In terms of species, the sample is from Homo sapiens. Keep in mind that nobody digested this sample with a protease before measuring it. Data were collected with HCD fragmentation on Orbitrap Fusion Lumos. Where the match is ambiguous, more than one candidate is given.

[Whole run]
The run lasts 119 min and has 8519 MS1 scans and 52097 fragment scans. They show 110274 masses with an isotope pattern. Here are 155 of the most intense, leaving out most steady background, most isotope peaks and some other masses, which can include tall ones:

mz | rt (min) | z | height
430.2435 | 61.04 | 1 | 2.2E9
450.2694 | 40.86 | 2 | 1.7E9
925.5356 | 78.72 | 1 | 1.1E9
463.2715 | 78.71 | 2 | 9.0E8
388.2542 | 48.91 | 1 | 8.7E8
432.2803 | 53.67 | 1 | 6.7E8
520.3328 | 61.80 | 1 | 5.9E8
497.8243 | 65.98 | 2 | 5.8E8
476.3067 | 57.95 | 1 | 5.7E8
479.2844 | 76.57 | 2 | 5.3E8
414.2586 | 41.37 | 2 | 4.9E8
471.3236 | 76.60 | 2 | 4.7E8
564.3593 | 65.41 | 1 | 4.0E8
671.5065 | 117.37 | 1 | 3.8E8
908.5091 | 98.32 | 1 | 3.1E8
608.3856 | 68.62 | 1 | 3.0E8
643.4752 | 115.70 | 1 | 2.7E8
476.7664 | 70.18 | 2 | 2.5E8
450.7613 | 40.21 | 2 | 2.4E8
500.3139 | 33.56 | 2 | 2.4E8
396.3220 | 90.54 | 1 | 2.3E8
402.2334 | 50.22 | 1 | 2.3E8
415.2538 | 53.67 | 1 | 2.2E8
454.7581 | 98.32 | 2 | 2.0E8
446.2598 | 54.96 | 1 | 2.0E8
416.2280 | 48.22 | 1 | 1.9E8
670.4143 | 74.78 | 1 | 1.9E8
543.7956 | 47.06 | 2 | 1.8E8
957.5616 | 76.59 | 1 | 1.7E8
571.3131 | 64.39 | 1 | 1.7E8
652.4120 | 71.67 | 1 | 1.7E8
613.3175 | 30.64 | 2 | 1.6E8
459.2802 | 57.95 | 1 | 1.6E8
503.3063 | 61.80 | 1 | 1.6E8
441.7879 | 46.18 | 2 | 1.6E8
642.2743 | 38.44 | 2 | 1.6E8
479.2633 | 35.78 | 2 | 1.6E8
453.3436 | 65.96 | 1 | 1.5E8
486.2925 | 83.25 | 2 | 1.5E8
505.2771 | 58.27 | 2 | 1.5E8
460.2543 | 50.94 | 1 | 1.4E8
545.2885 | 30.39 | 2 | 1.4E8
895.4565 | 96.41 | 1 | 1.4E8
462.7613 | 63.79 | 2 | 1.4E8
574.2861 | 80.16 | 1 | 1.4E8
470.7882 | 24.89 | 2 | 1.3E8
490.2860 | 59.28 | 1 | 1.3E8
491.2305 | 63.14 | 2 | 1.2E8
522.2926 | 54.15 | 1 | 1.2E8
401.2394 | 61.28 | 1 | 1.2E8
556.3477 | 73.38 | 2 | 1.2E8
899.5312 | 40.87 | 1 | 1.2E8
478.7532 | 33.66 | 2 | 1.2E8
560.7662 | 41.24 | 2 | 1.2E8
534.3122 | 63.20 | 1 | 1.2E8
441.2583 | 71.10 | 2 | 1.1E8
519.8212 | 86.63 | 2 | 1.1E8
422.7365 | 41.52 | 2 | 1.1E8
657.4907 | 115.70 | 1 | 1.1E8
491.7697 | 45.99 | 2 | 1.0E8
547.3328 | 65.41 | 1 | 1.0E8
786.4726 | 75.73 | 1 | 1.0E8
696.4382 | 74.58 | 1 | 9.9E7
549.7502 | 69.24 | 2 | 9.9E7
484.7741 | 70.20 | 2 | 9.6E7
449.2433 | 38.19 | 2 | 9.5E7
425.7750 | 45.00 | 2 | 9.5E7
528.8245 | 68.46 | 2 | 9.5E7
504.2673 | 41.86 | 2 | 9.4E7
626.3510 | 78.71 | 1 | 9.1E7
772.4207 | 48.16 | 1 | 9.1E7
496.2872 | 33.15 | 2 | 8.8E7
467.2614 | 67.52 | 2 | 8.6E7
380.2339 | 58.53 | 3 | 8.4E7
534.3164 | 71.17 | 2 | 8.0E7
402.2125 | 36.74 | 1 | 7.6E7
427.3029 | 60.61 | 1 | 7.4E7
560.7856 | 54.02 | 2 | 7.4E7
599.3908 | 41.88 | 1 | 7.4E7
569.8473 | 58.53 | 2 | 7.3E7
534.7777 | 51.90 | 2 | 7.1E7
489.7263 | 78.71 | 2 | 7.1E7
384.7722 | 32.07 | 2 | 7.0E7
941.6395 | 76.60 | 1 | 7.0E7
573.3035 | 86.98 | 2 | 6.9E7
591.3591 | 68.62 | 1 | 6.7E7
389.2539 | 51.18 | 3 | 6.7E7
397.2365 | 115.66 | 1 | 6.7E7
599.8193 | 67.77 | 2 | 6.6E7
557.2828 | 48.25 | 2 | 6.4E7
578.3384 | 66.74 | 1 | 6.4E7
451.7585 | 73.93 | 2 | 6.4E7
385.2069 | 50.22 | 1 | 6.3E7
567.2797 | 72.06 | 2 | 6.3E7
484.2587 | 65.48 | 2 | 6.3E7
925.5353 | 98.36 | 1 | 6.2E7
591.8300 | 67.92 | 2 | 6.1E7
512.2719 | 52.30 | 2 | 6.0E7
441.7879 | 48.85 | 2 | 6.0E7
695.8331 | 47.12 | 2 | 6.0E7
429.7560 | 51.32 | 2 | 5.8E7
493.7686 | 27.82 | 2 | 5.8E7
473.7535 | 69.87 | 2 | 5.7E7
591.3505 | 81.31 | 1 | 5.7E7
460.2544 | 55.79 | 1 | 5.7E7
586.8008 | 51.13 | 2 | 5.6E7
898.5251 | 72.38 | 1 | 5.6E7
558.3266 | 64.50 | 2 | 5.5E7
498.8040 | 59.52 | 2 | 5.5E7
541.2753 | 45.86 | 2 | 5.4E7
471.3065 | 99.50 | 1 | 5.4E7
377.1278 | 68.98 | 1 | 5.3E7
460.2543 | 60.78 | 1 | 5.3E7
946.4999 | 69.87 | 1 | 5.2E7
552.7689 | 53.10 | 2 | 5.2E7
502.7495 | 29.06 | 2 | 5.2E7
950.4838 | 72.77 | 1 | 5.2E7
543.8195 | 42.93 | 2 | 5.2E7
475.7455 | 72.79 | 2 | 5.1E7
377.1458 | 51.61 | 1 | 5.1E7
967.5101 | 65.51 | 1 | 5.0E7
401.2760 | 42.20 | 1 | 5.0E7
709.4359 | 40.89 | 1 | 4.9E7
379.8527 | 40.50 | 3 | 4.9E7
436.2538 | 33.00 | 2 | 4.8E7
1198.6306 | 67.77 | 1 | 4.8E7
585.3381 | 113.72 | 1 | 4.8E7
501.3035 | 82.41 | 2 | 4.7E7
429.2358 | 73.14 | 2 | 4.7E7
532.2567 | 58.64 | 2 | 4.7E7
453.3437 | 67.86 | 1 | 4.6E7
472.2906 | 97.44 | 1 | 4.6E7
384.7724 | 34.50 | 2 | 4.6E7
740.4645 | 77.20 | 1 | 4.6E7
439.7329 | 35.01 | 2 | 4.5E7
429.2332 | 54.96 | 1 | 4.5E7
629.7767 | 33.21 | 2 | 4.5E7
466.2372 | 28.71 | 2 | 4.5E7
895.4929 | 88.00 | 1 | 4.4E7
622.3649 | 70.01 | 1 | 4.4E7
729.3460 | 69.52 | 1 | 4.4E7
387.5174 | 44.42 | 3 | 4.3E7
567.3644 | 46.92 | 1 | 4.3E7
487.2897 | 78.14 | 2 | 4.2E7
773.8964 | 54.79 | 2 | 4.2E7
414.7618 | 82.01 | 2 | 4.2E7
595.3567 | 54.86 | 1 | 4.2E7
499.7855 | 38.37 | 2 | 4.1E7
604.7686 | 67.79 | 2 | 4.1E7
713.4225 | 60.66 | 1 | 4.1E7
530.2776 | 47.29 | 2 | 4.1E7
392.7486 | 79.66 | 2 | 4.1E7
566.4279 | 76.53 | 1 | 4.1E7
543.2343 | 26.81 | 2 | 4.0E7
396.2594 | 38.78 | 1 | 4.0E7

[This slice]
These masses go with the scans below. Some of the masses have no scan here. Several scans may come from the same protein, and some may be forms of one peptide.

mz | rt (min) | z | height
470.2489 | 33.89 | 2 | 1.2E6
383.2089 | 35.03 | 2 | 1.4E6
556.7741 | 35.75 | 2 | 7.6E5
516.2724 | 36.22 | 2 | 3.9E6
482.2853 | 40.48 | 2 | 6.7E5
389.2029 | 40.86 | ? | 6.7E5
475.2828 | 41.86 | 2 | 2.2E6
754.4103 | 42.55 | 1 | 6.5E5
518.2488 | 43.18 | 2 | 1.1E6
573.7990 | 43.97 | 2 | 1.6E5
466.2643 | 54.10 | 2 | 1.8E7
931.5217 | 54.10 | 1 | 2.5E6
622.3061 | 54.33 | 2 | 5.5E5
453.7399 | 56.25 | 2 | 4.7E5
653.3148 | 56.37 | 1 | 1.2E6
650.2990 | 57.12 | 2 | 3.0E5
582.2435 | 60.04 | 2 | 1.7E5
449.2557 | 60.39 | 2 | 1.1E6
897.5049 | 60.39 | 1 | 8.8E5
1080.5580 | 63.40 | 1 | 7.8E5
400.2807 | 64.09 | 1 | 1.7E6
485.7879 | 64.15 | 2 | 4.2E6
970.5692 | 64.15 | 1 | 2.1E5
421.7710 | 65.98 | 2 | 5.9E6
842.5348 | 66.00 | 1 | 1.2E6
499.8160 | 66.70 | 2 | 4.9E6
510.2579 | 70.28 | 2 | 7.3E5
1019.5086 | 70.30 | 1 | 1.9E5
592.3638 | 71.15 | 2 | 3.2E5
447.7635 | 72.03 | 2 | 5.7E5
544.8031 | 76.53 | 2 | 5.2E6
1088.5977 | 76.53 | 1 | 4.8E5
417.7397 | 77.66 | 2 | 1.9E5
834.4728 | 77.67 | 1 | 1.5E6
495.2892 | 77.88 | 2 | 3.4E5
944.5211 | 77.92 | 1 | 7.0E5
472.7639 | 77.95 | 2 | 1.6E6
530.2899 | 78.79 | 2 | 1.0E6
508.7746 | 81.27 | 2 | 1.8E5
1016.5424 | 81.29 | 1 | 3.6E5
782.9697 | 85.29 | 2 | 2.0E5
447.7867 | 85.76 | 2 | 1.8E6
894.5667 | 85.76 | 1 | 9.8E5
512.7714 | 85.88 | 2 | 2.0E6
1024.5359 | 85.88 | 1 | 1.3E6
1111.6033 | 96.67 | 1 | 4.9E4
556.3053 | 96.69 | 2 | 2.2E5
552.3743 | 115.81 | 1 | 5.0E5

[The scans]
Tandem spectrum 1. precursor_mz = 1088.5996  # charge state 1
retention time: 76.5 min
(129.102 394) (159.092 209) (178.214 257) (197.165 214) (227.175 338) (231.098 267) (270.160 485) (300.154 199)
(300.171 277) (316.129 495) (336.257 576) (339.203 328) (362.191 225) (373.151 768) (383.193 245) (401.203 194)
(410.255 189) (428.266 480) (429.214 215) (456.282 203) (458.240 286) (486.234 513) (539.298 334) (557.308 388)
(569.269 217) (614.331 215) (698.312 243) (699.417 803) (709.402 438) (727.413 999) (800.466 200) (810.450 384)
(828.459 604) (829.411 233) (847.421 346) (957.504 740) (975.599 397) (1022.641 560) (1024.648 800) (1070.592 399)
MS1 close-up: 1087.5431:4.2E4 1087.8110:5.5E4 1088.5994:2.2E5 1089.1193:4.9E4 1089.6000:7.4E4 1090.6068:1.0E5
Assigned peaks: 362.191 [y_3 +TEL], 847.421 [y_7], 428.266 [b_3 +KLW], 557.308 [b_4 +E], 614.331 [b_5 +G], 727.413 [b_6 +L], 828.459 [b_7 +T], 957.504 [b_8 +E], 829.411 [y_7-H2O], 539.298 [b_4-H2O], 709.402 [b_6-H2O], 810.450 [b_7-H2O], 699.417 [a_6], 800.466 [a_7], 1070.592 [parent-H2O], 300.154 [EGL internal], 373.151 [WEG internal], 401.203 [EGLT internal], 429.214 [LWE internal], 486.234 [LWEG internal], 159.092 [imm W]
Candidate sequences:
1. KLWEGLTEL, probability 0.99

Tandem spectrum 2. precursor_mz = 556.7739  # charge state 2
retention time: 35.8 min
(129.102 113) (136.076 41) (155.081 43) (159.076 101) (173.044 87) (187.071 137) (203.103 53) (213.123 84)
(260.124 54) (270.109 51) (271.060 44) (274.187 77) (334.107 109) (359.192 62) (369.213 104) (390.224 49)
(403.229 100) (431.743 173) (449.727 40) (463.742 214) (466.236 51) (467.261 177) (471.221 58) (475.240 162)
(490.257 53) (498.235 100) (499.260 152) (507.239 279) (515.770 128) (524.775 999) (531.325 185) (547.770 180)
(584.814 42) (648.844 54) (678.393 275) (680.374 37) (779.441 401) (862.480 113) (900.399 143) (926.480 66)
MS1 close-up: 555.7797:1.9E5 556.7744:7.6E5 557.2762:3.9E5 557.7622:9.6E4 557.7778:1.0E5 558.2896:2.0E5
Assigned peaks: 274.187 [y_2 +RV], 403.229 [y_3 +E], 531.325 [y_4 +K], 678.393 [y_5 +F], 779.441 [y_6 +T], 390.224 [y_6^2], 926.480 [y_7 +M[+15.9949]], 463.742 [y_7^2], 499.260 [y_8^2 +A], 187.071 [b_2 +DA], 334.107 [b_3 +M[+15.9949]], 498.235 [b_8^2], 862.480 [y_7-CH4SO], 431.743 [y_7-CH4SO^2], 467.261 [y_8-CH4SO^2], 490.257 [y_8-H2O^2], 270.109 [b_3-CH4SO], 159.076 [a_2], 524.775 [parent-CH4SO^2], 547.770 [parent-H2O^2]
Candidate sequences:
1. DAM[+15.9949]TFKERV, probability 0.99

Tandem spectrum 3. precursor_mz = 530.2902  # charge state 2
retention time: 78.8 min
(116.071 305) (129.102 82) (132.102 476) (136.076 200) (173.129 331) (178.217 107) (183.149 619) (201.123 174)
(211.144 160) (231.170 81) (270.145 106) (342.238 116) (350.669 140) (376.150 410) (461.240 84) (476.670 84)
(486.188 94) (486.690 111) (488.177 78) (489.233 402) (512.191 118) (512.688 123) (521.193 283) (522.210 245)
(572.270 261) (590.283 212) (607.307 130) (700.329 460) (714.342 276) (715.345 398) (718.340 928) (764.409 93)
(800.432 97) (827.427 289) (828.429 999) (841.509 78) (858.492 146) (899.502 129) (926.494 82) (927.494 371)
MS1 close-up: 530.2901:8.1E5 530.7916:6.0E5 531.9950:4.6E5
Assigned peaks: 132.102 [y_1 +I], 342.238 [y_3 +PI], 376.150 [b_3 +DPY], 489.233 [b_4 +I], 590.283 [b_5 +T], 718.340 [b_6 +Q], 572.270 [b_5-H2O], 700.329 [b_6-H2O], 461.240 [a_4], 136.076 [imm Y]
Candidate sequences:
1. DPYITQPII, probability 0.99

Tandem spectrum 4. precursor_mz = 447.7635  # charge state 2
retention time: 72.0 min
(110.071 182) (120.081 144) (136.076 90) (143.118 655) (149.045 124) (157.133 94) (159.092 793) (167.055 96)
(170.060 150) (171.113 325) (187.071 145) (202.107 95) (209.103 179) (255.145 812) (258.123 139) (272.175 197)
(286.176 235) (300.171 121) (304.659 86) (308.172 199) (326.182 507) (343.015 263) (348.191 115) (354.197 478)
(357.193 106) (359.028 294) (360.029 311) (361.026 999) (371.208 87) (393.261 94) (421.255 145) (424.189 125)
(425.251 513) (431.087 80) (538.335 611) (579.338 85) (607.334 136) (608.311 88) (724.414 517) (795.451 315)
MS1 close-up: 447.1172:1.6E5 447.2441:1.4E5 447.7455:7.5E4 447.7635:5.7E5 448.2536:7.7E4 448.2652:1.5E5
Assigned peaks: 255.145 [y_2 +HV], 326.182 [y_3 +A], 425.251 [y_4 +V], 538.335 [y_5 +L], 724.414 [y_6 +W], 795.451 [y_7 +A], 171.113 [b_2 +VA], 357.193 [b_3 +W], 308.172 [y_3-H2O], 143.118 [a_2], 209.103 [AH internal], 258.123 [AW internal], 272.175 [WL-CO internal], 300.171 [WL internal], 371.208 [AWL internal], 421.255 [LVAH internal], 110.071 [imm H], 159.092 [imm W]
Candidate sequences:
1. VAWLVAHV, probability 0.99

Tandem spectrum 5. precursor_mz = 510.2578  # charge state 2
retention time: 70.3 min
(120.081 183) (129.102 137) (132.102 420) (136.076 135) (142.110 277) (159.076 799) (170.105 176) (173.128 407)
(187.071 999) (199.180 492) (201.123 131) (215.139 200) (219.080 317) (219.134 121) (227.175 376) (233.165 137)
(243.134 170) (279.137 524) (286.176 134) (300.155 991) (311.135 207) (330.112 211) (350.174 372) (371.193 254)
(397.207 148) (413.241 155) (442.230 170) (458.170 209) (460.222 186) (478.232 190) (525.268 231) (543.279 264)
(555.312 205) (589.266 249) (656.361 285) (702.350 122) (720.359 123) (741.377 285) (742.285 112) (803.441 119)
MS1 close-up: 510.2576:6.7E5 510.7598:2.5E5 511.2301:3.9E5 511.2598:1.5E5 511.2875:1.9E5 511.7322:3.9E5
Assigned peaks: 132.102 [y_1 +I], 279.137 [y_2 +M[+15.9949]], 350.174 [y_3 +A], 478.232 [y_4 +Q], 720.359 [y_6 +LE], 187.071 [b_2 +DA], 300.155 [b_3 +L], 413.241 [b_4 +L], 741.377 [b_7 +EQA], 215.139 [y_2-CH4SO], 286.176 [y_3-CH4SO], 460.222 [y_4-H2O], 543.279 [y_5-CH4SO], 589.266 [y_5-H2O], 656.361 [y_6-CH4SO], 702.350 [y_6-H2O], 159.076 [a_2], 199.180 [LL-CO internal], 219.080 [AM[+15.9949] internal], 227.175 [LL internal], 243.134 [LE internal], 371.193 [LEQ internal], 442.230 [LEQA internal]
Candidate sequences:
1. DALLEQAM[+15.9949]I, probability 0.99

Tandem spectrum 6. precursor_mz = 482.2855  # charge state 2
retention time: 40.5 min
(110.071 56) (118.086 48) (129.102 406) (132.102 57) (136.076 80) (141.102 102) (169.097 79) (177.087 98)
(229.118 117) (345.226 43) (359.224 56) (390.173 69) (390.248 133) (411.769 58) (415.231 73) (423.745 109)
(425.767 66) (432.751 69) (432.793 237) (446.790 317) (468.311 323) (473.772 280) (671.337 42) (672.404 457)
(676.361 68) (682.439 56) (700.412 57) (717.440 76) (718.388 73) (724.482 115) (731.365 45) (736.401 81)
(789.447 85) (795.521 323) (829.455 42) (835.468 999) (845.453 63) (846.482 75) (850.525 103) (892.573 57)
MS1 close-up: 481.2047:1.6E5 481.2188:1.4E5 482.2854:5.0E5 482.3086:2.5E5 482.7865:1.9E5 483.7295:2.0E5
Assigned peaks: 118.086 [y_1 +V], 672.404 [y_6], 835.468 [y_7 +Y], 717.440 [b_6], 359.224 [b_6^2], 846.482 [b_7 +E], 423.745 [b_7^2], 229.118 [y_2-H2O], 700.412 [b_6-NH3], 829.455 [b_7-NH3], 415.231 [b_7-NH3^2], 473.772 [parent-NH3^2], 136.076 [imm Y]
Candidate sequences:
1. KYGRIVEV, probability 0.99

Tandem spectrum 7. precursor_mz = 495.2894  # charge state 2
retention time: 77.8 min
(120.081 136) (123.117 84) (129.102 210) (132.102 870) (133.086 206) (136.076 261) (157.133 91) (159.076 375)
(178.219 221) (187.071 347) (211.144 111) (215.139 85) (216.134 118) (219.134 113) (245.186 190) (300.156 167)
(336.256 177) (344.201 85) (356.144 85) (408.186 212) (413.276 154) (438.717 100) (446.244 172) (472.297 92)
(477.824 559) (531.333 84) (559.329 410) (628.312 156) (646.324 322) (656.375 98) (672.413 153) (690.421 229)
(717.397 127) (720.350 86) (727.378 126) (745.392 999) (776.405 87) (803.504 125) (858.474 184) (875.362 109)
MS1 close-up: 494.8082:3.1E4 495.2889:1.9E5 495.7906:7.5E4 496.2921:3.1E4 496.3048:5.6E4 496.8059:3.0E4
Assigned peaks: 132.102 [y_1 +I], 245.186 [y_2 +I], 690.421 [y_6], 803.504 [y_7 +L], 187.071 [b_2 +DA], 300.156 [b_3 +L], 646.324 [b_6 +SKM], 745.392 [b_7 +V], 858.474 [b_8 +I], 672.413 [y_6-H2O], 628.312 [b_6-H2O], 727.378 [b_7-H2O], 159.076 [a_2], 717.397 [a_7], 216.134 [SK internal], 344.201 [MVI internal], 446.244 [SKMV internal], 472.297 [KMVI internal]
Candidate sequences:
1. DALSKMVII, probability 0.99

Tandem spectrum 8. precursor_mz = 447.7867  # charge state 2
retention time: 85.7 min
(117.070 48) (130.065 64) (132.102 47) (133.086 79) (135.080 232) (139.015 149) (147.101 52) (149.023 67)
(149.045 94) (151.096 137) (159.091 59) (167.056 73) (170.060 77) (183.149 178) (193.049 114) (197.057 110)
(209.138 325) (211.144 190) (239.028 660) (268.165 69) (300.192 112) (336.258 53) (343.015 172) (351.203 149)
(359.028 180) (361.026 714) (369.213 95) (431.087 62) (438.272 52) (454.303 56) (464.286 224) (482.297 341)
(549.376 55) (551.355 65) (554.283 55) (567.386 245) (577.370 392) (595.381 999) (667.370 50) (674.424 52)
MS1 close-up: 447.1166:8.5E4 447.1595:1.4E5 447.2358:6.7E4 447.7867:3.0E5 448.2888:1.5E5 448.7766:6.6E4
Assigned peaks: 300.192 [y_3 +PLA], 211.144 [b_2 +LP], 482.297 [b_5 +IGT], 595.381 [b_6 +L], 464.286 [b_5-H2O], 577.370 [b_6-H2O], 674.424 [b_7-H2O], 183.149 [a_2], 454.303 [a_5], 567.386 [a_6], 268.165 [PIG internal], 369.213 [PIGT internal]
Candidate sequences:
1. LPIGTLPLA, probability 0.90

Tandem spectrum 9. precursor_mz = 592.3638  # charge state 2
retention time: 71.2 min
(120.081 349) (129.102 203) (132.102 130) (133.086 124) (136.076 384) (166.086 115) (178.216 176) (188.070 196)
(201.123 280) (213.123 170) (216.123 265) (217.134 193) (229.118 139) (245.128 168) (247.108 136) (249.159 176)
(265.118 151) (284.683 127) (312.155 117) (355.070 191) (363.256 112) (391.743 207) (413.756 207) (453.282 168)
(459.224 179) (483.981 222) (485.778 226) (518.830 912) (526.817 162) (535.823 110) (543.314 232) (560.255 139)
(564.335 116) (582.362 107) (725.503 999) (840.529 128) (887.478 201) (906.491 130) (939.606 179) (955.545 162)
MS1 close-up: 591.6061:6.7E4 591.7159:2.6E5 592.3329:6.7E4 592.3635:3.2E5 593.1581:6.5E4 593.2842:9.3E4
Assigned peaks: 132.102 [y_1 +I], 725.503 [y_6], 363.256 [y_6^2], 840.529 [y_7 +D], 939.606 [y_8 +V], 518.830 [y_9^2 +P], 245.128 [b_2 +FP], 459.224 [b_4 +VD], 526.817 [b_9^2], 217.134 [a_2], 312.155 [PVD internal], 120.081 [imm F]
Candidate sequences:
1. FPVDPRKVLI, probability 0.99

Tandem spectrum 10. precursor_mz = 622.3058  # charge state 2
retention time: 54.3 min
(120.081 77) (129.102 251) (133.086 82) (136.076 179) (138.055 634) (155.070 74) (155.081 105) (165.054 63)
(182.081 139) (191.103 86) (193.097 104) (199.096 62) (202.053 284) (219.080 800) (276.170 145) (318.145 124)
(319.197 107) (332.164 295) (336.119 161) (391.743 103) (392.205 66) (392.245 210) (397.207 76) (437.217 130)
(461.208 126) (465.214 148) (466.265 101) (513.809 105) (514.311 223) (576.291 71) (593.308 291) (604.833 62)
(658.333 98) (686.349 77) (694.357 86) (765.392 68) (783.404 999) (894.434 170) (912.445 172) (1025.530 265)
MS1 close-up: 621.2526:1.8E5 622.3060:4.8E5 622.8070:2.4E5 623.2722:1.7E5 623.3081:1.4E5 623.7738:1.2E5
Assigned peaks: 191.103 [y_2 +TA], 319.197 [y_3 +K], 466.265 [y_4 +F], 686.349 [y_6 +GY], 783.404 [y_7 +P], 392.205 [y_7^2], 912.445 [y_8 +E], 1025.530 [y_9 +I], 219.080 [b_2 +AM[+15.9949]], 332.164 [b_3 +I], 461.208 [b_4 +E], 765.392 [y_7-H2O], 894.434 [y_8-H2O], 155.081 [b_2-CH4SO], 397.207 [b_4-CH4SO], 276.170 [FK internal], 318.145 [PGY internal], 465.214 [PGYF internal], 593.308 [PGYFK internal], 694.357 [PGYFKT internal], 120.081 [imm F], 136.076 [imm Y]
Candidate sequences:
1. AM[+15.9949]IEPGYFKTA, probability 0.99

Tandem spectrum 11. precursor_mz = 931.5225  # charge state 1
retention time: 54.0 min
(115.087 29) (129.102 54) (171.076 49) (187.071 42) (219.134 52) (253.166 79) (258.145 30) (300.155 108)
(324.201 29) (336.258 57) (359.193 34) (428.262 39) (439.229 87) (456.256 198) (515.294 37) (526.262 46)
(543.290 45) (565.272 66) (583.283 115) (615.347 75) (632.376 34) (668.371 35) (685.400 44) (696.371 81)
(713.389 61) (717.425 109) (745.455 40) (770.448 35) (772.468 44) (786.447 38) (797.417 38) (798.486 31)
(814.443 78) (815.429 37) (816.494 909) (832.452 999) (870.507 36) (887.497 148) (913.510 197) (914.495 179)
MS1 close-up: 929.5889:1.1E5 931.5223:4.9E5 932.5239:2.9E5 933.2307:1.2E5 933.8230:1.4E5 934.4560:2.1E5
Assigned peaks: 219.134 [y_2 +TV], 632.376 [y_6], 745.455 [y_7 +L], 816.494 [y_8 +A], 187.071 [b_2 +DA], 300.155 [b_3 +L], 456.256 [b_4 +R], 543.290 [b_5 +S], 713.389 [b_7 +GL], 814.443 [b_8 +T], 615.347 [y_6-NH3], 798.486 [y_8-H2O], 439.229 [b_4-NH3], 526.262 [b_5-NH3], 583.283 [b_6-NH3], 696.371 [b_7-NH3], 797.417 [b_8-NH3], 428.262 [a_4], 515.294 [a_5], 685.400 [a_7], 786.447 [a_8], 913.510 [parent-H2O], 914.495 [parent-NH3], 258.145 [SGL internal], 359.193 [SGLT internal]
Candidate sequences:
1. DALRSGLTV, probability 0.99

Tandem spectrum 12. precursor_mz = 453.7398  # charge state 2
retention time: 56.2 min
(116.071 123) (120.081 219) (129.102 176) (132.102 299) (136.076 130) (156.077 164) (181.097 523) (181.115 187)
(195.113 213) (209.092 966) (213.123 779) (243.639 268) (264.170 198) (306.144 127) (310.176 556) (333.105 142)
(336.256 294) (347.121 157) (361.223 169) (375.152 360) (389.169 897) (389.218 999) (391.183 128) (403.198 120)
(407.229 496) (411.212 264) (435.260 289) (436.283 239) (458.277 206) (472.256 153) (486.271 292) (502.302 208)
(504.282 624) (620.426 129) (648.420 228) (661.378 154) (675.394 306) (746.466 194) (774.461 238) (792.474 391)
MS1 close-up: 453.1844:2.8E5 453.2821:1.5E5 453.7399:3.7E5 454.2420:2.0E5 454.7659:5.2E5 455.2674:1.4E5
Assigned peaks: 116.071 [y_1 +P], 213.123 [y_2 +P], 310.176 [y_3 +P], 407.229 [y_4 +P], 504.282 [y_5 +P], 209.092 [b_2 +[-17.0265]-QP], 306.144 [b_3 +P], 403.198 [b_4 +P], 195.113 [y_2-H2O], 389.218 [y_4-H2O], 181.097 [a_2], 486.271 [PPPPP internal]
Candidate sequences:
1. [-17.0265]-QPPPPPPPP, probability 0.99

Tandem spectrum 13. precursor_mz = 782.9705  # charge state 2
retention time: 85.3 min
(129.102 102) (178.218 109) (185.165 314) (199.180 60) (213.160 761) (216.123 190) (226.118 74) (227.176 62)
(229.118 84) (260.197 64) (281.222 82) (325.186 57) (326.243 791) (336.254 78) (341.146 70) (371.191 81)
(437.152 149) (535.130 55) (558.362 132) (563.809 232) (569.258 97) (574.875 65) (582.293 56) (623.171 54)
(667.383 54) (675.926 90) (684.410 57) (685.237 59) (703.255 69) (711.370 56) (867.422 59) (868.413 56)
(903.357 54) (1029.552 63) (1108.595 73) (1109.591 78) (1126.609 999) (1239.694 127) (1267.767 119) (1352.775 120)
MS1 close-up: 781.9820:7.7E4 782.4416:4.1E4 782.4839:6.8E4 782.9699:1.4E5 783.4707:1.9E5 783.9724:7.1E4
Assigned peaks: 260.197 [y_2 +KL], 558.362 [y_5 +GLQ], 1029.552 [y_9], 1126.609 [y_10 +P], 563.809 [y_10^2], 1239.694 [y_11 +L], 1352.775 [y_12 +L], 213.160 [b_2 +IV], 326.243 [b_3 +L], 1108.595 [y_10-H2O], 1109.591 [y_10-NH3], 185.165 [a_2], 199.180 [LL-CO internal], 227.176 [LL internal], 229.118 [ID internal], 325.186 [LPN internal], 341.146 [PNE internal], 569.258 [PNEID internal]
Candidate sequences:
1. IVLLPNEIDGLQKL, probability 0.90

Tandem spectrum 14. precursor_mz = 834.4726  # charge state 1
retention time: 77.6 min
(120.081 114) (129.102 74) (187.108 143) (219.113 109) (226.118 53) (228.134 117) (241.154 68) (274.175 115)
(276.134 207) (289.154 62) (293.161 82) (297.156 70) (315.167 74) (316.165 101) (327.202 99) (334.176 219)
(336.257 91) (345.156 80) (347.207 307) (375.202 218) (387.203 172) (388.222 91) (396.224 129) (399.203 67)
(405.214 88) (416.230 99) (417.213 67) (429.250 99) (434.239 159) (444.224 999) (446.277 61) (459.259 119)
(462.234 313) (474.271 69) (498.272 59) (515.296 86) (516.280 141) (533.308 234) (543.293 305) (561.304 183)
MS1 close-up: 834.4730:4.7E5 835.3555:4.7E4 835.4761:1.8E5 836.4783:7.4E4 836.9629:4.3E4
Assigned peaks: 274.175 [y_3 +VGV], 187.108 [b_2 +SV], 334.176 [b_3 +F], 405.214 [b_4 +A], 462.234 [b_5 +G], 561.304 [b_6 +V], 387.203 [b_4-H2O], 444.224 [b_5-H2O], 543.293 [b_6-H2O], 434.239 [a_5], 533.308 [a_6], 219.113 [FA internal], 228.134 [AGV internal], 276.134 [FAG internal], 327.202 [AGVV internal], 375.202 [VFAG internal], 120.081 [imm F]
Candidate sequences:
1. SVFAGVVGV, probability 0.99

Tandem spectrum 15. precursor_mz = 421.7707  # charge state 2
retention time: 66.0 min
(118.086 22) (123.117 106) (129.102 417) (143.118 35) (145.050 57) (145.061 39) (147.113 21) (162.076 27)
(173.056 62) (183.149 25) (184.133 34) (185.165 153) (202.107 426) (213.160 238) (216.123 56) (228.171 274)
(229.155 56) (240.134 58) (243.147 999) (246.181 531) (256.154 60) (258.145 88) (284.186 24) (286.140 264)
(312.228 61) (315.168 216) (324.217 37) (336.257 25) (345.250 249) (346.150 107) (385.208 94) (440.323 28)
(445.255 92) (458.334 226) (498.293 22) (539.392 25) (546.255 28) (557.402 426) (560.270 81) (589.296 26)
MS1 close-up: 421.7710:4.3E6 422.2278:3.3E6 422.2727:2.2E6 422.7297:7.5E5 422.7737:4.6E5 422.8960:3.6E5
Assigned peaks: 118.086 [y_1 +V], 246.181 [y_2 +K], 345.250 [y_3 +V], 458.334 [y_4 +I], 557.402 [y_5 +V], 173.056 [b_2 +DG], 286.140 [b_3 +I], 385.208 [b_4 +V], 498.293 [b_5 +I], 228.171 [y_2-H2O], 229.155 [y_2-NH3], 440.323 [y_4-H2O], 145.061 [a_2], 258.145 [a_3], 312.228 [VIV internal]
Candidate sequences:
1. DGIVIVKV, probability 0.98

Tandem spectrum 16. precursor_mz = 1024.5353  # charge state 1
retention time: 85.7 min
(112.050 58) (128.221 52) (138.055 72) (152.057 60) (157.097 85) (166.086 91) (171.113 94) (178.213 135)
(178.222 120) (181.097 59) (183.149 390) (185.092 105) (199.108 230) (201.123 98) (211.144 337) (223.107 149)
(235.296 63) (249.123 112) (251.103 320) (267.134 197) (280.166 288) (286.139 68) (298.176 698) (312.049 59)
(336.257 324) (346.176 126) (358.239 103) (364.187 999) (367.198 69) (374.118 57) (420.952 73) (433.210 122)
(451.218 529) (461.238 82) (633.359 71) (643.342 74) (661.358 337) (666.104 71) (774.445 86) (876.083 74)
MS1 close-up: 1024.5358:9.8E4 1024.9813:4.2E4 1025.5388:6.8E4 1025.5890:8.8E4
Assigned peaks: 166.086 [y_1 +F], 267.134 [y_2 +T], 451.218 [y_4 +SP], 774.445 [y_7 +LPI], 251.103 [b_2 +SY], 364.187 [b_3 +L], 461.238 [b_4 +P], 661.358 [b_6 +IS], 249.123 [y_2-H2O], 346.176 [y_3-H2O], 433.210 [y_4-H2O], 643.342 [b_6-H2O], 223.107 [a_2], 633.359 [a_6], 157.097 [SP-CO internal], 171.113 [PT-CO internal], 181.097 [PT-H2O internal], 183.149 [LP-CO internal], 185.092 [SP internal], 199.108 [PT internal], 201.123 [IS internal], 211.144 [LP internal], 280.166 [PIS-H2O internal], 286.139 [SPT internal], 298.176 [PIS internal]
Candidate sequences:
1. SYLPISPTF, probability 0.99

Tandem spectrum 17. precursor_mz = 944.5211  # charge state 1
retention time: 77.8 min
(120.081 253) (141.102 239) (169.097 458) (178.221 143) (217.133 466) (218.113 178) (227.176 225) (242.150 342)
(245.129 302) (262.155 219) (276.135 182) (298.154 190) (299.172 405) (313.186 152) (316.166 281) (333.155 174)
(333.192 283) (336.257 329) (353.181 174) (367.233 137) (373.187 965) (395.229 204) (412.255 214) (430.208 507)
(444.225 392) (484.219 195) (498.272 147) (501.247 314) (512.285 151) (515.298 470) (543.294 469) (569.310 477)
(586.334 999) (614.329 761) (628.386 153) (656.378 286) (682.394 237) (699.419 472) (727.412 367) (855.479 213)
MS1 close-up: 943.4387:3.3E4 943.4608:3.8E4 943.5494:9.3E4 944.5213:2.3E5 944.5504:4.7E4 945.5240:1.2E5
Assigned peaks: 218.113 [y_2 +QA], 169.097 [b_2 +AP], 316.166 [b_3 +F], 444.225 [b_4 +Q], 501.247 [b_5 +G], 614.329 [b_6 +L], 727.412 [b_7 +L], 855.479 [b_8 +Q], 313.186 [y_3-H2O], 484.219 [b_5-NH3], 141.102 [a_2], 586.334 [a_6], 699.419 [a_7], 299.172 [QGL internal], 333.155 [FQG internal], 373.187 [PFQ internal], 412.255 [QGLL internal], 430.208 [PFQG internal], 543.294 [PFQGL internal], 656.378 [PFQGLL internal], 120.081 [imm F]
Candidate sequences:
1. APFQGLLQA, probability 0.95

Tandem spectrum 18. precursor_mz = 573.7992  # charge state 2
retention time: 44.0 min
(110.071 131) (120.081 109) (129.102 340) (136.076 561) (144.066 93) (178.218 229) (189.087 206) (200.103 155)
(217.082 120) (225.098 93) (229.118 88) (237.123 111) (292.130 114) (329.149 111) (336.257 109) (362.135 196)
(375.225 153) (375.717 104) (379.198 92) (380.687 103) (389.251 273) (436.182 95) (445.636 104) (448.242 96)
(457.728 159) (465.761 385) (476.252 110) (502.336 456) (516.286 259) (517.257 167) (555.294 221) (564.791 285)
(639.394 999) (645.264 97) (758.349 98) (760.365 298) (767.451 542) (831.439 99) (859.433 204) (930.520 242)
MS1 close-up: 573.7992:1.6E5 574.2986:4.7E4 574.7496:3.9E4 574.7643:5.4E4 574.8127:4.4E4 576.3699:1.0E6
Assigned peaks: 389.251 [y_3 +RTI], 502.336 [y_4 +L], 639.394 [y_5 +H], 767.451 [y_6 +Q], 930.520 [y_7 +Y], 465.761 [y_7^2], 516.286 [y_8^2 +T], 217.082 [b_2 +DT], 645.264 [b_5 +YQH], 758.349 [b_6 +L], 457.728 [b_7^2 +R], 375.225 [y_6-H2O^2], 375.717 [y_6-NH3^2], 362.135 [b_3-H2O], 189.087 [a_2], 564.791 [parent-H2O^2], 292.130 [YQ internal], 110.071 [imm H], 136.076 [imm Y]
Candidate sequences:
1. DTYQHLRTI, probability 0.99

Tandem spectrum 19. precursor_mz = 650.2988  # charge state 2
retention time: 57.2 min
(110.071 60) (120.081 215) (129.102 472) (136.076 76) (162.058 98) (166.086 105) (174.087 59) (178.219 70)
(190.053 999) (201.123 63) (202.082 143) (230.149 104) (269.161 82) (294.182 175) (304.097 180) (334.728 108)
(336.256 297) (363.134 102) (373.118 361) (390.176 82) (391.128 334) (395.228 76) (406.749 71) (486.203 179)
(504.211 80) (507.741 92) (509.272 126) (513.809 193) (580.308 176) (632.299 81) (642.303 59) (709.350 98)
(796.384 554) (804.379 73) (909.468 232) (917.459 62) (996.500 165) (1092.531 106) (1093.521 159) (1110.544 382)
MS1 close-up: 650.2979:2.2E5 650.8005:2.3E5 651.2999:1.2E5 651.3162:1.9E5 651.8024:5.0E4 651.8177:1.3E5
Assigned peaks: 166.086 [y_1 +F], 294.182 [y_2 +K], 395.228 [y_3 +T], 509.272 [y_4 +N], 580.308 [y_5 +A], 709.350 [y_6 +E], 796.384 [y_7 +S], 909.468 [y_8 +L], 996.500 [y_9 +S], 1110.544 [y_10 +N], 190.053 [b_1 +[+42.0106]-M[+15.9949]], 304.097 [b_2 +N], 391.128 [b_3 +S], 504.211 [b_4 +L], 1092.531 [y_10-H2O], 1093.521 [y_10-NH3], 373.118 [b_3-H2O], 486.203 [b_4-H2O], 162.058 [a_1], 363.134 [a_3], 174.087 [NS-CO internal], 201.123 [SL internal], 202.082 [NS internal], 230.149 [TK internal], 120.081 [imm F]
Candidate sequences:
1. [+42.0106]-M[+15.9949]NSLSEANTKF, probability 0.99

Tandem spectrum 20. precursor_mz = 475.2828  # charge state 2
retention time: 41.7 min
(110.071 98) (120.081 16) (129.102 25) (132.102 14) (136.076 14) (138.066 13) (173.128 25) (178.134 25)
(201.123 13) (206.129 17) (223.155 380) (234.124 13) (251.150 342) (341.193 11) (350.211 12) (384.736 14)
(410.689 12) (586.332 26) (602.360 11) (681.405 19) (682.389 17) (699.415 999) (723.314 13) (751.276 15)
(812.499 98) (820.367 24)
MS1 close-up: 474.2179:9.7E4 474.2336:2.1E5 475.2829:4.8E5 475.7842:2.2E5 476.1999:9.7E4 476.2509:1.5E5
Assigned peaks: 132.102 [y_1 +L], 602.360 [y_6], 699.415 [y_7 +P], 350.211 [y_7^2], 812.499 [y_8 +L], 251.150 [b_2 +HL], 681.405 [y_7-H2O], 682.389 [y_7-NH3], 223.155 [a_2], 341.193 [PSR internal], 110.071 [imm H]
Candidate sequences:
1. HLPSRVGAL, probability 0.90
2. HLPQSVRI, probability 0.05
Another sequence also explains some of the peaks.

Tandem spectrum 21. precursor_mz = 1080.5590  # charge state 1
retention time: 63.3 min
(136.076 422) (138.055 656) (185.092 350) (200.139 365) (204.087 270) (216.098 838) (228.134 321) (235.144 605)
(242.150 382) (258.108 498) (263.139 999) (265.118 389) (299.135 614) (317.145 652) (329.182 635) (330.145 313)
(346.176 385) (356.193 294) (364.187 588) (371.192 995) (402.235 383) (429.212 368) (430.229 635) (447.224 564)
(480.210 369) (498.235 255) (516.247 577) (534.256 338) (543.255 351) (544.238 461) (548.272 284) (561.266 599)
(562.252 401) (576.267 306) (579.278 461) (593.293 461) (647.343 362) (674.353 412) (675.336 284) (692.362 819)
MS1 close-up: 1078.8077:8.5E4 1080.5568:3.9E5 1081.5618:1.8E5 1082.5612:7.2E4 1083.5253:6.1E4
Assigned peaks: 263.139 [b_2 +VY], 364.187 [b_3 +T], 579.278 [b_5 +TN], 692.362 [b_6 +I], 371.192 [y_3-H2O], 447.224 [b_4-H2O], 561.266 [b_5-H2O], 562.252 [b_5-NH3], 674.353 [b_6-H2O], 675.336 [b_6-NH3], 235.144 [a_2], 299.135 [TTN-H2O internal], 317.145 [TTN internal], 329.182 [TNI internal], 356.193 [NIQ internal], 430.229 [TTNI internal], 480.210 [YTTN internal], 136.076 [imm Y]
Candidate sequences:
1. VYTTNIQEL, probability 0.98

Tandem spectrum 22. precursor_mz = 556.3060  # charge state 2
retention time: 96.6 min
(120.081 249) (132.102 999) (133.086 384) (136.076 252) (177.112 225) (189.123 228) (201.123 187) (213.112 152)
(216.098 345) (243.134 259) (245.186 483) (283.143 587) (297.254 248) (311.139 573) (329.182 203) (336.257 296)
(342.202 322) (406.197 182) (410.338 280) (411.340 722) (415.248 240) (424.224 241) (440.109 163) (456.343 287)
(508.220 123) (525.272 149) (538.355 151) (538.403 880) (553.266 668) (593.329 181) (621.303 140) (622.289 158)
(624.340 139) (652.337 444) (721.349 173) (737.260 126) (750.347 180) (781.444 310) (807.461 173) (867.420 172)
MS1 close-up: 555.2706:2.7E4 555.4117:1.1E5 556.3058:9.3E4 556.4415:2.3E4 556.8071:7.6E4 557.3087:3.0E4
Assigned peaks: 132.102 [y_1 +L], 245.186 [y_2 +I], 311.139 [b_2 +FY], 424.224 [b_3 +L], 553.266 [b_4 +E], 652.337 [b_5 +V], 867.420 [b_7 +SQ], 721.349 [b_6-H2O], 283.143 [a_2], 525.272 [a_4], 624.340 [a_5], 329.182 [SQI internal], 342.202 [LEV internal], 406.197 [YLE internal], 120.081 [imm F], 136.076 [imm Y]
Candidate sequences:
1. FYLEVSQIL, probability 0.99

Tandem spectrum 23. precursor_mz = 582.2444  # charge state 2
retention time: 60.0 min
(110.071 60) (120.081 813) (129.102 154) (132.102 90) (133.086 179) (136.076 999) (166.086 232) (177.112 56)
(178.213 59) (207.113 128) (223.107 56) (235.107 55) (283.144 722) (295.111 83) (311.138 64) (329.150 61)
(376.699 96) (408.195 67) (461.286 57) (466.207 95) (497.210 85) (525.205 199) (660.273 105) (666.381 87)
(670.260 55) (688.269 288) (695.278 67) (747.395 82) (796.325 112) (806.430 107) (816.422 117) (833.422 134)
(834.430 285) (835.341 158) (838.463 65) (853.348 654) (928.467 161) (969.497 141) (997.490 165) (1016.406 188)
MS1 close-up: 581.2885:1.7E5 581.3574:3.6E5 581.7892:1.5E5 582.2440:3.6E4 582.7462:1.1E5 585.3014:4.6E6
Assigned peaks: 166.086 [y_1 +F], 329.150 [y_2 +Y], 466.207 [y_3 +H], 695.278 [y_5 +ND], 796.325 [y_6 +T], 853.348 [y_7 +G], 1016.406 [y_8 +Y], 311.138 [b_2 +FY], 835.341 [b_7], 283.144 [a_2], 110.071 [imm H], 120.081 [imm F], 136.076 [imm Y]
Candidate sequences:
1. FYGTNDHYF, probability 0.99

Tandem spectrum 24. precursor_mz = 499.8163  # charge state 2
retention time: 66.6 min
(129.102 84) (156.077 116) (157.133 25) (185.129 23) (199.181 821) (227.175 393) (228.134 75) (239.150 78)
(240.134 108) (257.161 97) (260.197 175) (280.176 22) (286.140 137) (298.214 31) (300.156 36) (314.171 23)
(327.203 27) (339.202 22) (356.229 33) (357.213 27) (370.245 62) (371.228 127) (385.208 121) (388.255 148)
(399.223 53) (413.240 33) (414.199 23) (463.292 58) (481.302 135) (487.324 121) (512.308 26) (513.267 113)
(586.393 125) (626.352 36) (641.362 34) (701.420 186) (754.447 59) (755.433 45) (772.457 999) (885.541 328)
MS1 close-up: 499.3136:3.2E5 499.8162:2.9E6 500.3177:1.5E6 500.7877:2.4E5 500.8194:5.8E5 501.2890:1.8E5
Assigned peaks: 260.197 [y_2 +KL], 388.255 [y_3 +Q], 487.324 [y_4 +V], 586.393 [y_5 +V], 701.420 [y_6 +D], 772.457 [y_7 +A], 885.541 [y_8 +L], 227.175 [b_2 +IL], 298.214 [b_3 +A], 413.240 [b_4 +D], 512.308 [b_5 +V], 370.245 [y_3-H2O], 371.228 [y_3-NH3], 754.447 [y_7-H2O], 755.433 [y_7-NH3], 199.181 [a_2], 157.133 [LA-CO internal], 185.129 [LA internal], 228.134 [VQ internal], 257.161 [QK internal], 286.140 [ADV internal], 300.156 [LAD internal], 314.171 [DVV internal], 327.203 [VVQ internal], 356.229 [VQK internal], 385.208 [ADVV internal], 399.223 [LADV internal]
Candidate sequences:
1. ILADVVQKL, probability 0.99

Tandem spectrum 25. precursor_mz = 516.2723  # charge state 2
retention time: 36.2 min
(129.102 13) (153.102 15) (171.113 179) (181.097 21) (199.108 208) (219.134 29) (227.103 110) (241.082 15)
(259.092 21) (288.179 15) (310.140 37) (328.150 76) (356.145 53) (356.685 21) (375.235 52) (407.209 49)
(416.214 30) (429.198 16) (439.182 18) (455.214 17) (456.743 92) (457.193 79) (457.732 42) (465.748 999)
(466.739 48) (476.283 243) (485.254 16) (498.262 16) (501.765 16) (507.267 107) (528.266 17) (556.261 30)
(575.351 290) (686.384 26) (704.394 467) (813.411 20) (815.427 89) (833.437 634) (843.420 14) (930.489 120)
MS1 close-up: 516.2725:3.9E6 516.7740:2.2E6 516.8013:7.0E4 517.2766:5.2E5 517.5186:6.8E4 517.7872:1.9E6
Assigned peaks: 219.134 [y_2 +TV], 375.235 [y_3 +R], 476.283 [y_4 +T], 575.351 [y_5 +V], 288.179 [y_5^2], 704.394 [y_6 +E], 833.437 [y_7 +E], 930.489 [y_8 +P], 465.748 [y_8^2], 199.108 [b_2 +TP], 328.150 [b_3 +E], 457.193 [b_4 +E], 556.261 [b_5 +V], 813.411 [b_7 +TR], 407.209 [b_7^2], 457.732 [b_8^2 +T], 686.384 [y_6-H2O], 815.427 [y_7-H2O], 456.743 [y_8-H2O^2], 181.097 [b_2-H2O], 310.140 [b_3-H2O], 439.182 [b_4-H2O], 171.113 [a_2], 429.198 [a_4], 528.266 [a_5], 507.267 [parent-H2O^2], 227.103 [PE internal], 241.082 [EE-H2O internal], 259.092 [EE internal], 356.145 [PEE internal], 455.214 [PEEV internal]
Candidate sequences:
1. TPEEVTRTV, probability 0.99

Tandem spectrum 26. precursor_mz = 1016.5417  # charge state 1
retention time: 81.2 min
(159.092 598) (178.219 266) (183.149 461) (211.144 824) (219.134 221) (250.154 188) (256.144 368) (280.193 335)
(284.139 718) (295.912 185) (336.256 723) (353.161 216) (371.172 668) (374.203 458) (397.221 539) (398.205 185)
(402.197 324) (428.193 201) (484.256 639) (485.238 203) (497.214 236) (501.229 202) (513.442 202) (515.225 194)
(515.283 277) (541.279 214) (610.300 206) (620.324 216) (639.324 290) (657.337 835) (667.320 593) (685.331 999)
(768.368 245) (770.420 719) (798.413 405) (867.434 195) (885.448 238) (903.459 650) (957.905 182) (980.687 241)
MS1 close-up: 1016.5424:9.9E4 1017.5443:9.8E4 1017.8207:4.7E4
Assigned peaks: 219.134 [y_2 +TV], 620.324 [y_7], 903.459 [y_9 +PW], 211.144 [b_2 +LP], 397.221 [b_3 +W], 484.256 [b_4 +S], 541.279 [b_5 +G], 685.331 [b_7 +SG], 798.413 [b_8 +L], 515.283 [y_6-H2O], 885.448 [y_9-H2O], 610.300 [b_6-H2O], 667.320 [b_7-H2O], 183.149 [a_2], 657.337 [a_7], 770.420 [a_8], 256.144 [PW-CO internal], 284.139 [PW internal], 353.161 [PWS-H2O internal], 371.172 [PWS internal], 428.193 [PWSG internal], 515.225 [PWSGS internal], 159.092 [imm W]
Candidate sequences:
1. LPWSGSGLTV, probability 0.99

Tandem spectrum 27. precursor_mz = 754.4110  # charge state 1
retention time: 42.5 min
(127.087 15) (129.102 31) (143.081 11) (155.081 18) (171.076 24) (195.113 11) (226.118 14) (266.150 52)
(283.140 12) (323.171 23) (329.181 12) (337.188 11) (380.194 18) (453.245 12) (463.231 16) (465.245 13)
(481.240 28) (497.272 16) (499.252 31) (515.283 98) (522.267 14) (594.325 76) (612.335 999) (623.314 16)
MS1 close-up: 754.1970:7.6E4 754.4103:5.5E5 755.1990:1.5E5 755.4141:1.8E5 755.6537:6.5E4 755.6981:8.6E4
Assigned peaks: 515.283 [y_6], 612.335 [y_7 +P], 143.081 [b_2 +AA], 337.188 [b_4 +PP], 465.245 [b_6 +AG], 522.267 [b_7 +G], 623.314 [b_8 +T], 329.181 [y_4-H2O], 497.272 [y_6-H2O], 594.325 [y_7-H2O], 195.113 [PP internal], 226.118 [PAG internal], 266.150 [APP internal], 283.140 [PAGG internal], 323.171 [PPAG internal], 380.194 [PPAGG internal], 481.240 [PPAGGT internal]
Candidate sequences:
1. AAPPAGGTL, probability 0.99

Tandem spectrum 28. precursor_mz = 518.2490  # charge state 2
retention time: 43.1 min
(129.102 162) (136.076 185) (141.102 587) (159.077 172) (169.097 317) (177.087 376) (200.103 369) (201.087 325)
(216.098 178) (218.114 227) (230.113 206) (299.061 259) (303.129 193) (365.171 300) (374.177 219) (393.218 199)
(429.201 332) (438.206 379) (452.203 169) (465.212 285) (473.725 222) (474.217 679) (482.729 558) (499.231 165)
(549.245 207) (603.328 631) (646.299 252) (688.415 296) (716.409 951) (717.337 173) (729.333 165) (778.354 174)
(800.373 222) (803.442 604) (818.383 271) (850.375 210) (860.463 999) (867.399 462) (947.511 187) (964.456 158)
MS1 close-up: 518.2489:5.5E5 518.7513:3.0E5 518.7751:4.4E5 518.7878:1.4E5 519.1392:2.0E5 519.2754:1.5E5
Assigned peaks: 218.114 [y_2 +QA], 867.399 [y_7], 964.456 [y_8 +P], 482.729 [y_8^2], 169.097 [b_2 +AP], 717.337 [b_6], 818.383 [b_7 +T], 473.725 [b_8^2 +Q], 200.103 [y_2-H2O], 201.087 [y_2-NH3], 850.375 [y_7-NH3], 474.217 [y_8-NH3^2], 800.373 [b_7-H2O], 465.212 [b_8-NH3^2], 141.102 [a_2], 499.231 [PYTH internal], 549.245 [YTHF internal], 646.299 [PYTHF internal], 136.076 [imm Y]
Candidate sequences:
1. APYTHFTQA, probability 0.99

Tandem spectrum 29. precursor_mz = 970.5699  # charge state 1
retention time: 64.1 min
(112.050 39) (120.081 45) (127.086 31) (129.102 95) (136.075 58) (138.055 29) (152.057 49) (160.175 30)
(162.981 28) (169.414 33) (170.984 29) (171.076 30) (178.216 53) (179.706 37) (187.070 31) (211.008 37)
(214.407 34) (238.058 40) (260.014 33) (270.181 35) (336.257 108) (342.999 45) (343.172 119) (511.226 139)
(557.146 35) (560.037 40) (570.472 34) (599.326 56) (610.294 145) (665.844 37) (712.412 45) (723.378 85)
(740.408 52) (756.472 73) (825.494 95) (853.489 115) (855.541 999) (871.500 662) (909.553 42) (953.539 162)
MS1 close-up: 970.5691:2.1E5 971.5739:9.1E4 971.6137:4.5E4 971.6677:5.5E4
Assigned peaks: 855.541 [y_8], 187.070 [b_2 +DA], 343.172 [b_3 +R], 740.408 [b_7], 853.489 [b_8 +L], 511.226 [b_5-NH3], 610.294 [b_6-NH3], 723.378 [b_7-NH3], 712.412 [a_7], 825.494 [a_8], 953.539 [parent-NH3], 270.181 [GVL internal]
Candidate sequences:
1. DARQGVLLV, probability 0.99

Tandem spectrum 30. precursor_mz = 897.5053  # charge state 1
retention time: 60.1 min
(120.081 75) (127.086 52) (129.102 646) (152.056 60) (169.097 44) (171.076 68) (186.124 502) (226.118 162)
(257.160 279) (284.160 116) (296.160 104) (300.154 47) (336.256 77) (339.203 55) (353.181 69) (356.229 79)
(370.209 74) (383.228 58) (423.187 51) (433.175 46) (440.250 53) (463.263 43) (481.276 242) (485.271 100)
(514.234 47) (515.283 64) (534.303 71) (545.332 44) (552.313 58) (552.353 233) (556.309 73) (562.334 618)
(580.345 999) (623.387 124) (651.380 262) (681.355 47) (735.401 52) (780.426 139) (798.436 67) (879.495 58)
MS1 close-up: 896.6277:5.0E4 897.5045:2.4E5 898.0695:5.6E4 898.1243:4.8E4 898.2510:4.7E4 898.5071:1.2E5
Assigned peaks: 545.332 [y_5], 296.160 [b_3 +[-17.0265]-QLA], 353.181 [b_4 +G], 481.276 [b_5 +K], 580.345 [b_6 +V], 651.380 [b_7 +A], 780.426 [b_8 +E], 300.154 [y_3-H2O], 463.263 [b_5-H2O], 562.334 [b_6-H2O], 552.353 [a_6], 623.387 [a_7], 879.495 [parent-H2O], 186.124 [GK internal], 257.160 [AGK internal], 356.229 [AGKV internal]
Candidate sequences:
1. [-17.0265]-QLAGKVAEV, probability 0.95

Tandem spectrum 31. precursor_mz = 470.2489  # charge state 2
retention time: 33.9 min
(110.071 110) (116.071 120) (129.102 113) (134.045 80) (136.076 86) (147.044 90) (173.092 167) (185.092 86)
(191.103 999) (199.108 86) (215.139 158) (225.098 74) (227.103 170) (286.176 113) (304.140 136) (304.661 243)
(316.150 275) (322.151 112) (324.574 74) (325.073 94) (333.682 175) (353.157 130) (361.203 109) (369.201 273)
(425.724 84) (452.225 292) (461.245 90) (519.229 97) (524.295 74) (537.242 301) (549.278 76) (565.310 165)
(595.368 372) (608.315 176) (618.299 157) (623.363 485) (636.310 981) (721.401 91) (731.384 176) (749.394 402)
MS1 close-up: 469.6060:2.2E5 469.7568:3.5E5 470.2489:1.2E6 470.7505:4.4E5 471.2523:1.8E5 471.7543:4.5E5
Assigned peaks: 191.103 [y_2 +TA], 185.092 [b_2 +SP], 322.151 [b_3 +H], 537.242 [b_5 +SQ], 636.310 [b_6 +V], 749.394 [b_7 +L], 425.724 [b_8^2 +T], 173.092 [y_2-H2O], 286.176 [y_3-H2O], 369.201 [y_7-H2O^2], 304.140 [b_3-H2O], 519.229 [b_5-H2O], 618.299 [b_6-H2O], 731.384 [b_7-H2O], 608.315 [a_6], 721.401 [a_7], 461.245 [parent-H2O^2], 215.139 [LT internal], 225.098 [HS internal], 353.157 [HSQ internal], 452.225 [HSQV internal], 549.278 [PHSQV internal], 110.071 [imm H]
Candidate sequences:
1. SPHSQVLTA, probability 0.99

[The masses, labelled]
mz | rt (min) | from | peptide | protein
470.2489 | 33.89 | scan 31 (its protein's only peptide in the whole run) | SPHSQVLTA | RRP12 (rests on one peptide)
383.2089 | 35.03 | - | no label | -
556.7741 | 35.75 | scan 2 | DAM[+15.9949]TFKERV | UGT1A9 (or a close relative)
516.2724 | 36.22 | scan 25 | TPEEVTRTV | ARG1
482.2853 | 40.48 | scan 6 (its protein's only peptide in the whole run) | KYGRIVEV | RBMX (or a close relative) (rests on one peptide)
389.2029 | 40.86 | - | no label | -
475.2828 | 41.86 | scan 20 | HLPSRVGAL | HTT
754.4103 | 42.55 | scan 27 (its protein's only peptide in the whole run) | AAPPAGGTL | PRAG1 (rests on one peptide)
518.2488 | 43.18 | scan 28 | APYTHFTQA | HTT
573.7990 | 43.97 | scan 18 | DTYQHLRTI | CBL
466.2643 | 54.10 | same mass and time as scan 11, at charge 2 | DALRSGLTV | PDCD4
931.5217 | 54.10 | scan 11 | DALRSGLTV | PDCD4
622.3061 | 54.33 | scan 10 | AM[+15.9949]IEPGYFKTA | RDH16
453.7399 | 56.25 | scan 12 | [-17.0265]-QPPPPPPPP | HTT (or a close relative)
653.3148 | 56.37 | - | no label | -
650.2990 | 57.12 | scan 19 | [+42.0106]-M[+15.9949]NSLSEANTKF | SERPINB3 (or a close relative)
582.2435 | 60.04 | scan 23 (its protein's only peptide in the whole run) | FYGTNDHYF | PON1 (rests on one peptide)
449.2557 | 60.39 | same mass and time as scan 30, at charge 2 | [-17.0265]-QLAGKVAEV | ARG1
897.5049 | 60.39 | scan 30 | [-17.0265]-QLAGKVAEV | ARG1
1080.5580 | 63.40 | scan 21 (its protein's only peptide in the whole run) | VYTTNIQEL | LPXN (rests on one peptide)
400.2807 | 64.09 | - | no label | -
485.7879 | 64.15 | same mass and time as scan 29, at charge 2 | DARQGVLLV | SLC23A2
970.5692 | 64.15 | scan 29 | DARQGVLLV | SLC23A2
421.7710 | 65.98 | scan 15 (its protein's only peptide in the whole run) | DGIVIVKV | ZKSCAN1 (rests on one peptide)
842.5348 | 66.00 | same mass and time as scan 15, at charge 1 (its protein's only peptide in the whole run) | DGIVIVKV | ZKSCAN1 (rests on one peptide)
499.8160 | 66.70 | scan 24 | ILADVVQKL | AOX1
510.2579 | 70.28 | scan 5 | DALLEQAM[+15.9949]I | MED24
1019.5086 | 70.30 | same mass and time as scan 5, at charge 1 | DALLEQAM[+15.9949]I | MED24
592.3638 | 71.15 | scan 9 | FPVDPRKVLI | KCTD3
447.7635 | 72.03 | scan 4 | VAWLVAHV | MED24
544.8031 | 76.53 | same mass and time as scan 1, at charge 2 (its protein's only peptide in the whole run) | KLWEGLTEL | RASGRP2 (rests on one peptide)
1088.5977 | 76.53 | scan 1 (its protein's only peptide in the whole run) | KLWEGLTEL | RASGRP2 (rests on one peptide)
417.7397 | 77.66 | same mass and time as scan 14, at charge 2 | SVFAGVVGV | GUCY1A1
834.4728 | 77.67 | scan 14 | SVFAGVVGV | GUCY1A1
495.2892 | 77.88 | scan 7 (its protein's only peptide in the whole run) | DALSKMVII | SRRD (rests on one peptide)
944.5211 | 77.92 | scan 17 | APFQGLLQA | LRRC14
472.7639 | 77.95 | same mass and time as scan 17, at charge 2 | APFQGLLQA | LRRC14
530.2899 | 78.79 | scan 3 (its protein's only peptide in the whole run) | DPYITQPII | PIK3R4 (rests on one peptide)
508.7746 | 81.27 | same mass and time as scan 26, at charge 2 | LPWSGSGLTV | ACACB
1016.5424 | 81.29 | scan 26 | LPWSGSGLTV | ACACB
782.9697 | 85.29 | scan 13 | IVLLPNEIDGLQKL | SERPINB3 (or a close relative)
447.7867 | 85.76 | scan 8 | LPIGTLPLA | TUBGCP2
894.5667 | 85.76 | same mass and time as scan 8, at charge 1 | LPIGTLPLA | TUBGCP2
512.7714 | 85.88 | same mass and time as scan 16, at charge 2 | SYLPISPTF | SLC23A2
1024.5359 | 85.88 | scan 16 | SYLPISPTF | SLC23A2
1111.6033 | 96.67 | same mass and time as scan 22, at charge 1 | FYLEVSQIL | AOX1
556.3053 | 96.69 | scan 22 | FYLEVSQIL | AOX1
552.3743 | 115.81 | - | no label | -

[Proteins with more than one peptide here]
- Scans 4 and 5: 2 peptides of Mediator of RNA polymerase II transcription subunit 24 (MED24, O75448). These scans cover residues 44-52 and 621-628 of its 989 residues.
- Scans 12, 20 and 28: 3 peptides of Huntingtin (HTT, P42858). These scans cover residues 38-46, 1361-1369 and 2775-2783 of its 3142 residues. 1 of the peptides could also come from a close relative.
- Scans 13 and 19: 2 peptides of Serpin B3 (SERPINB3, P29508). These scans cover residues 1-11 and 244-257 of its 390 residues. Each could also come from a close relative.
- Scans 16 and 29: 2 peptides of Solute carrier family 23 member 2 (SLC23A2, Q9UGH3). These scans cover residues 350-358 and 617-625 of its 650 residues.
- Scans 22 and 24: 2 peptides of Aldehyde oxidase (AOX1, Q06278). These scans cover residues 318-326 and 526-534 of its 1338 residues.
- Scans 25 and 30: 2 peptides of Arginase-1 (ARG1, P05089). These scans cover residues 79-87 and 285-293 of its 322 residues.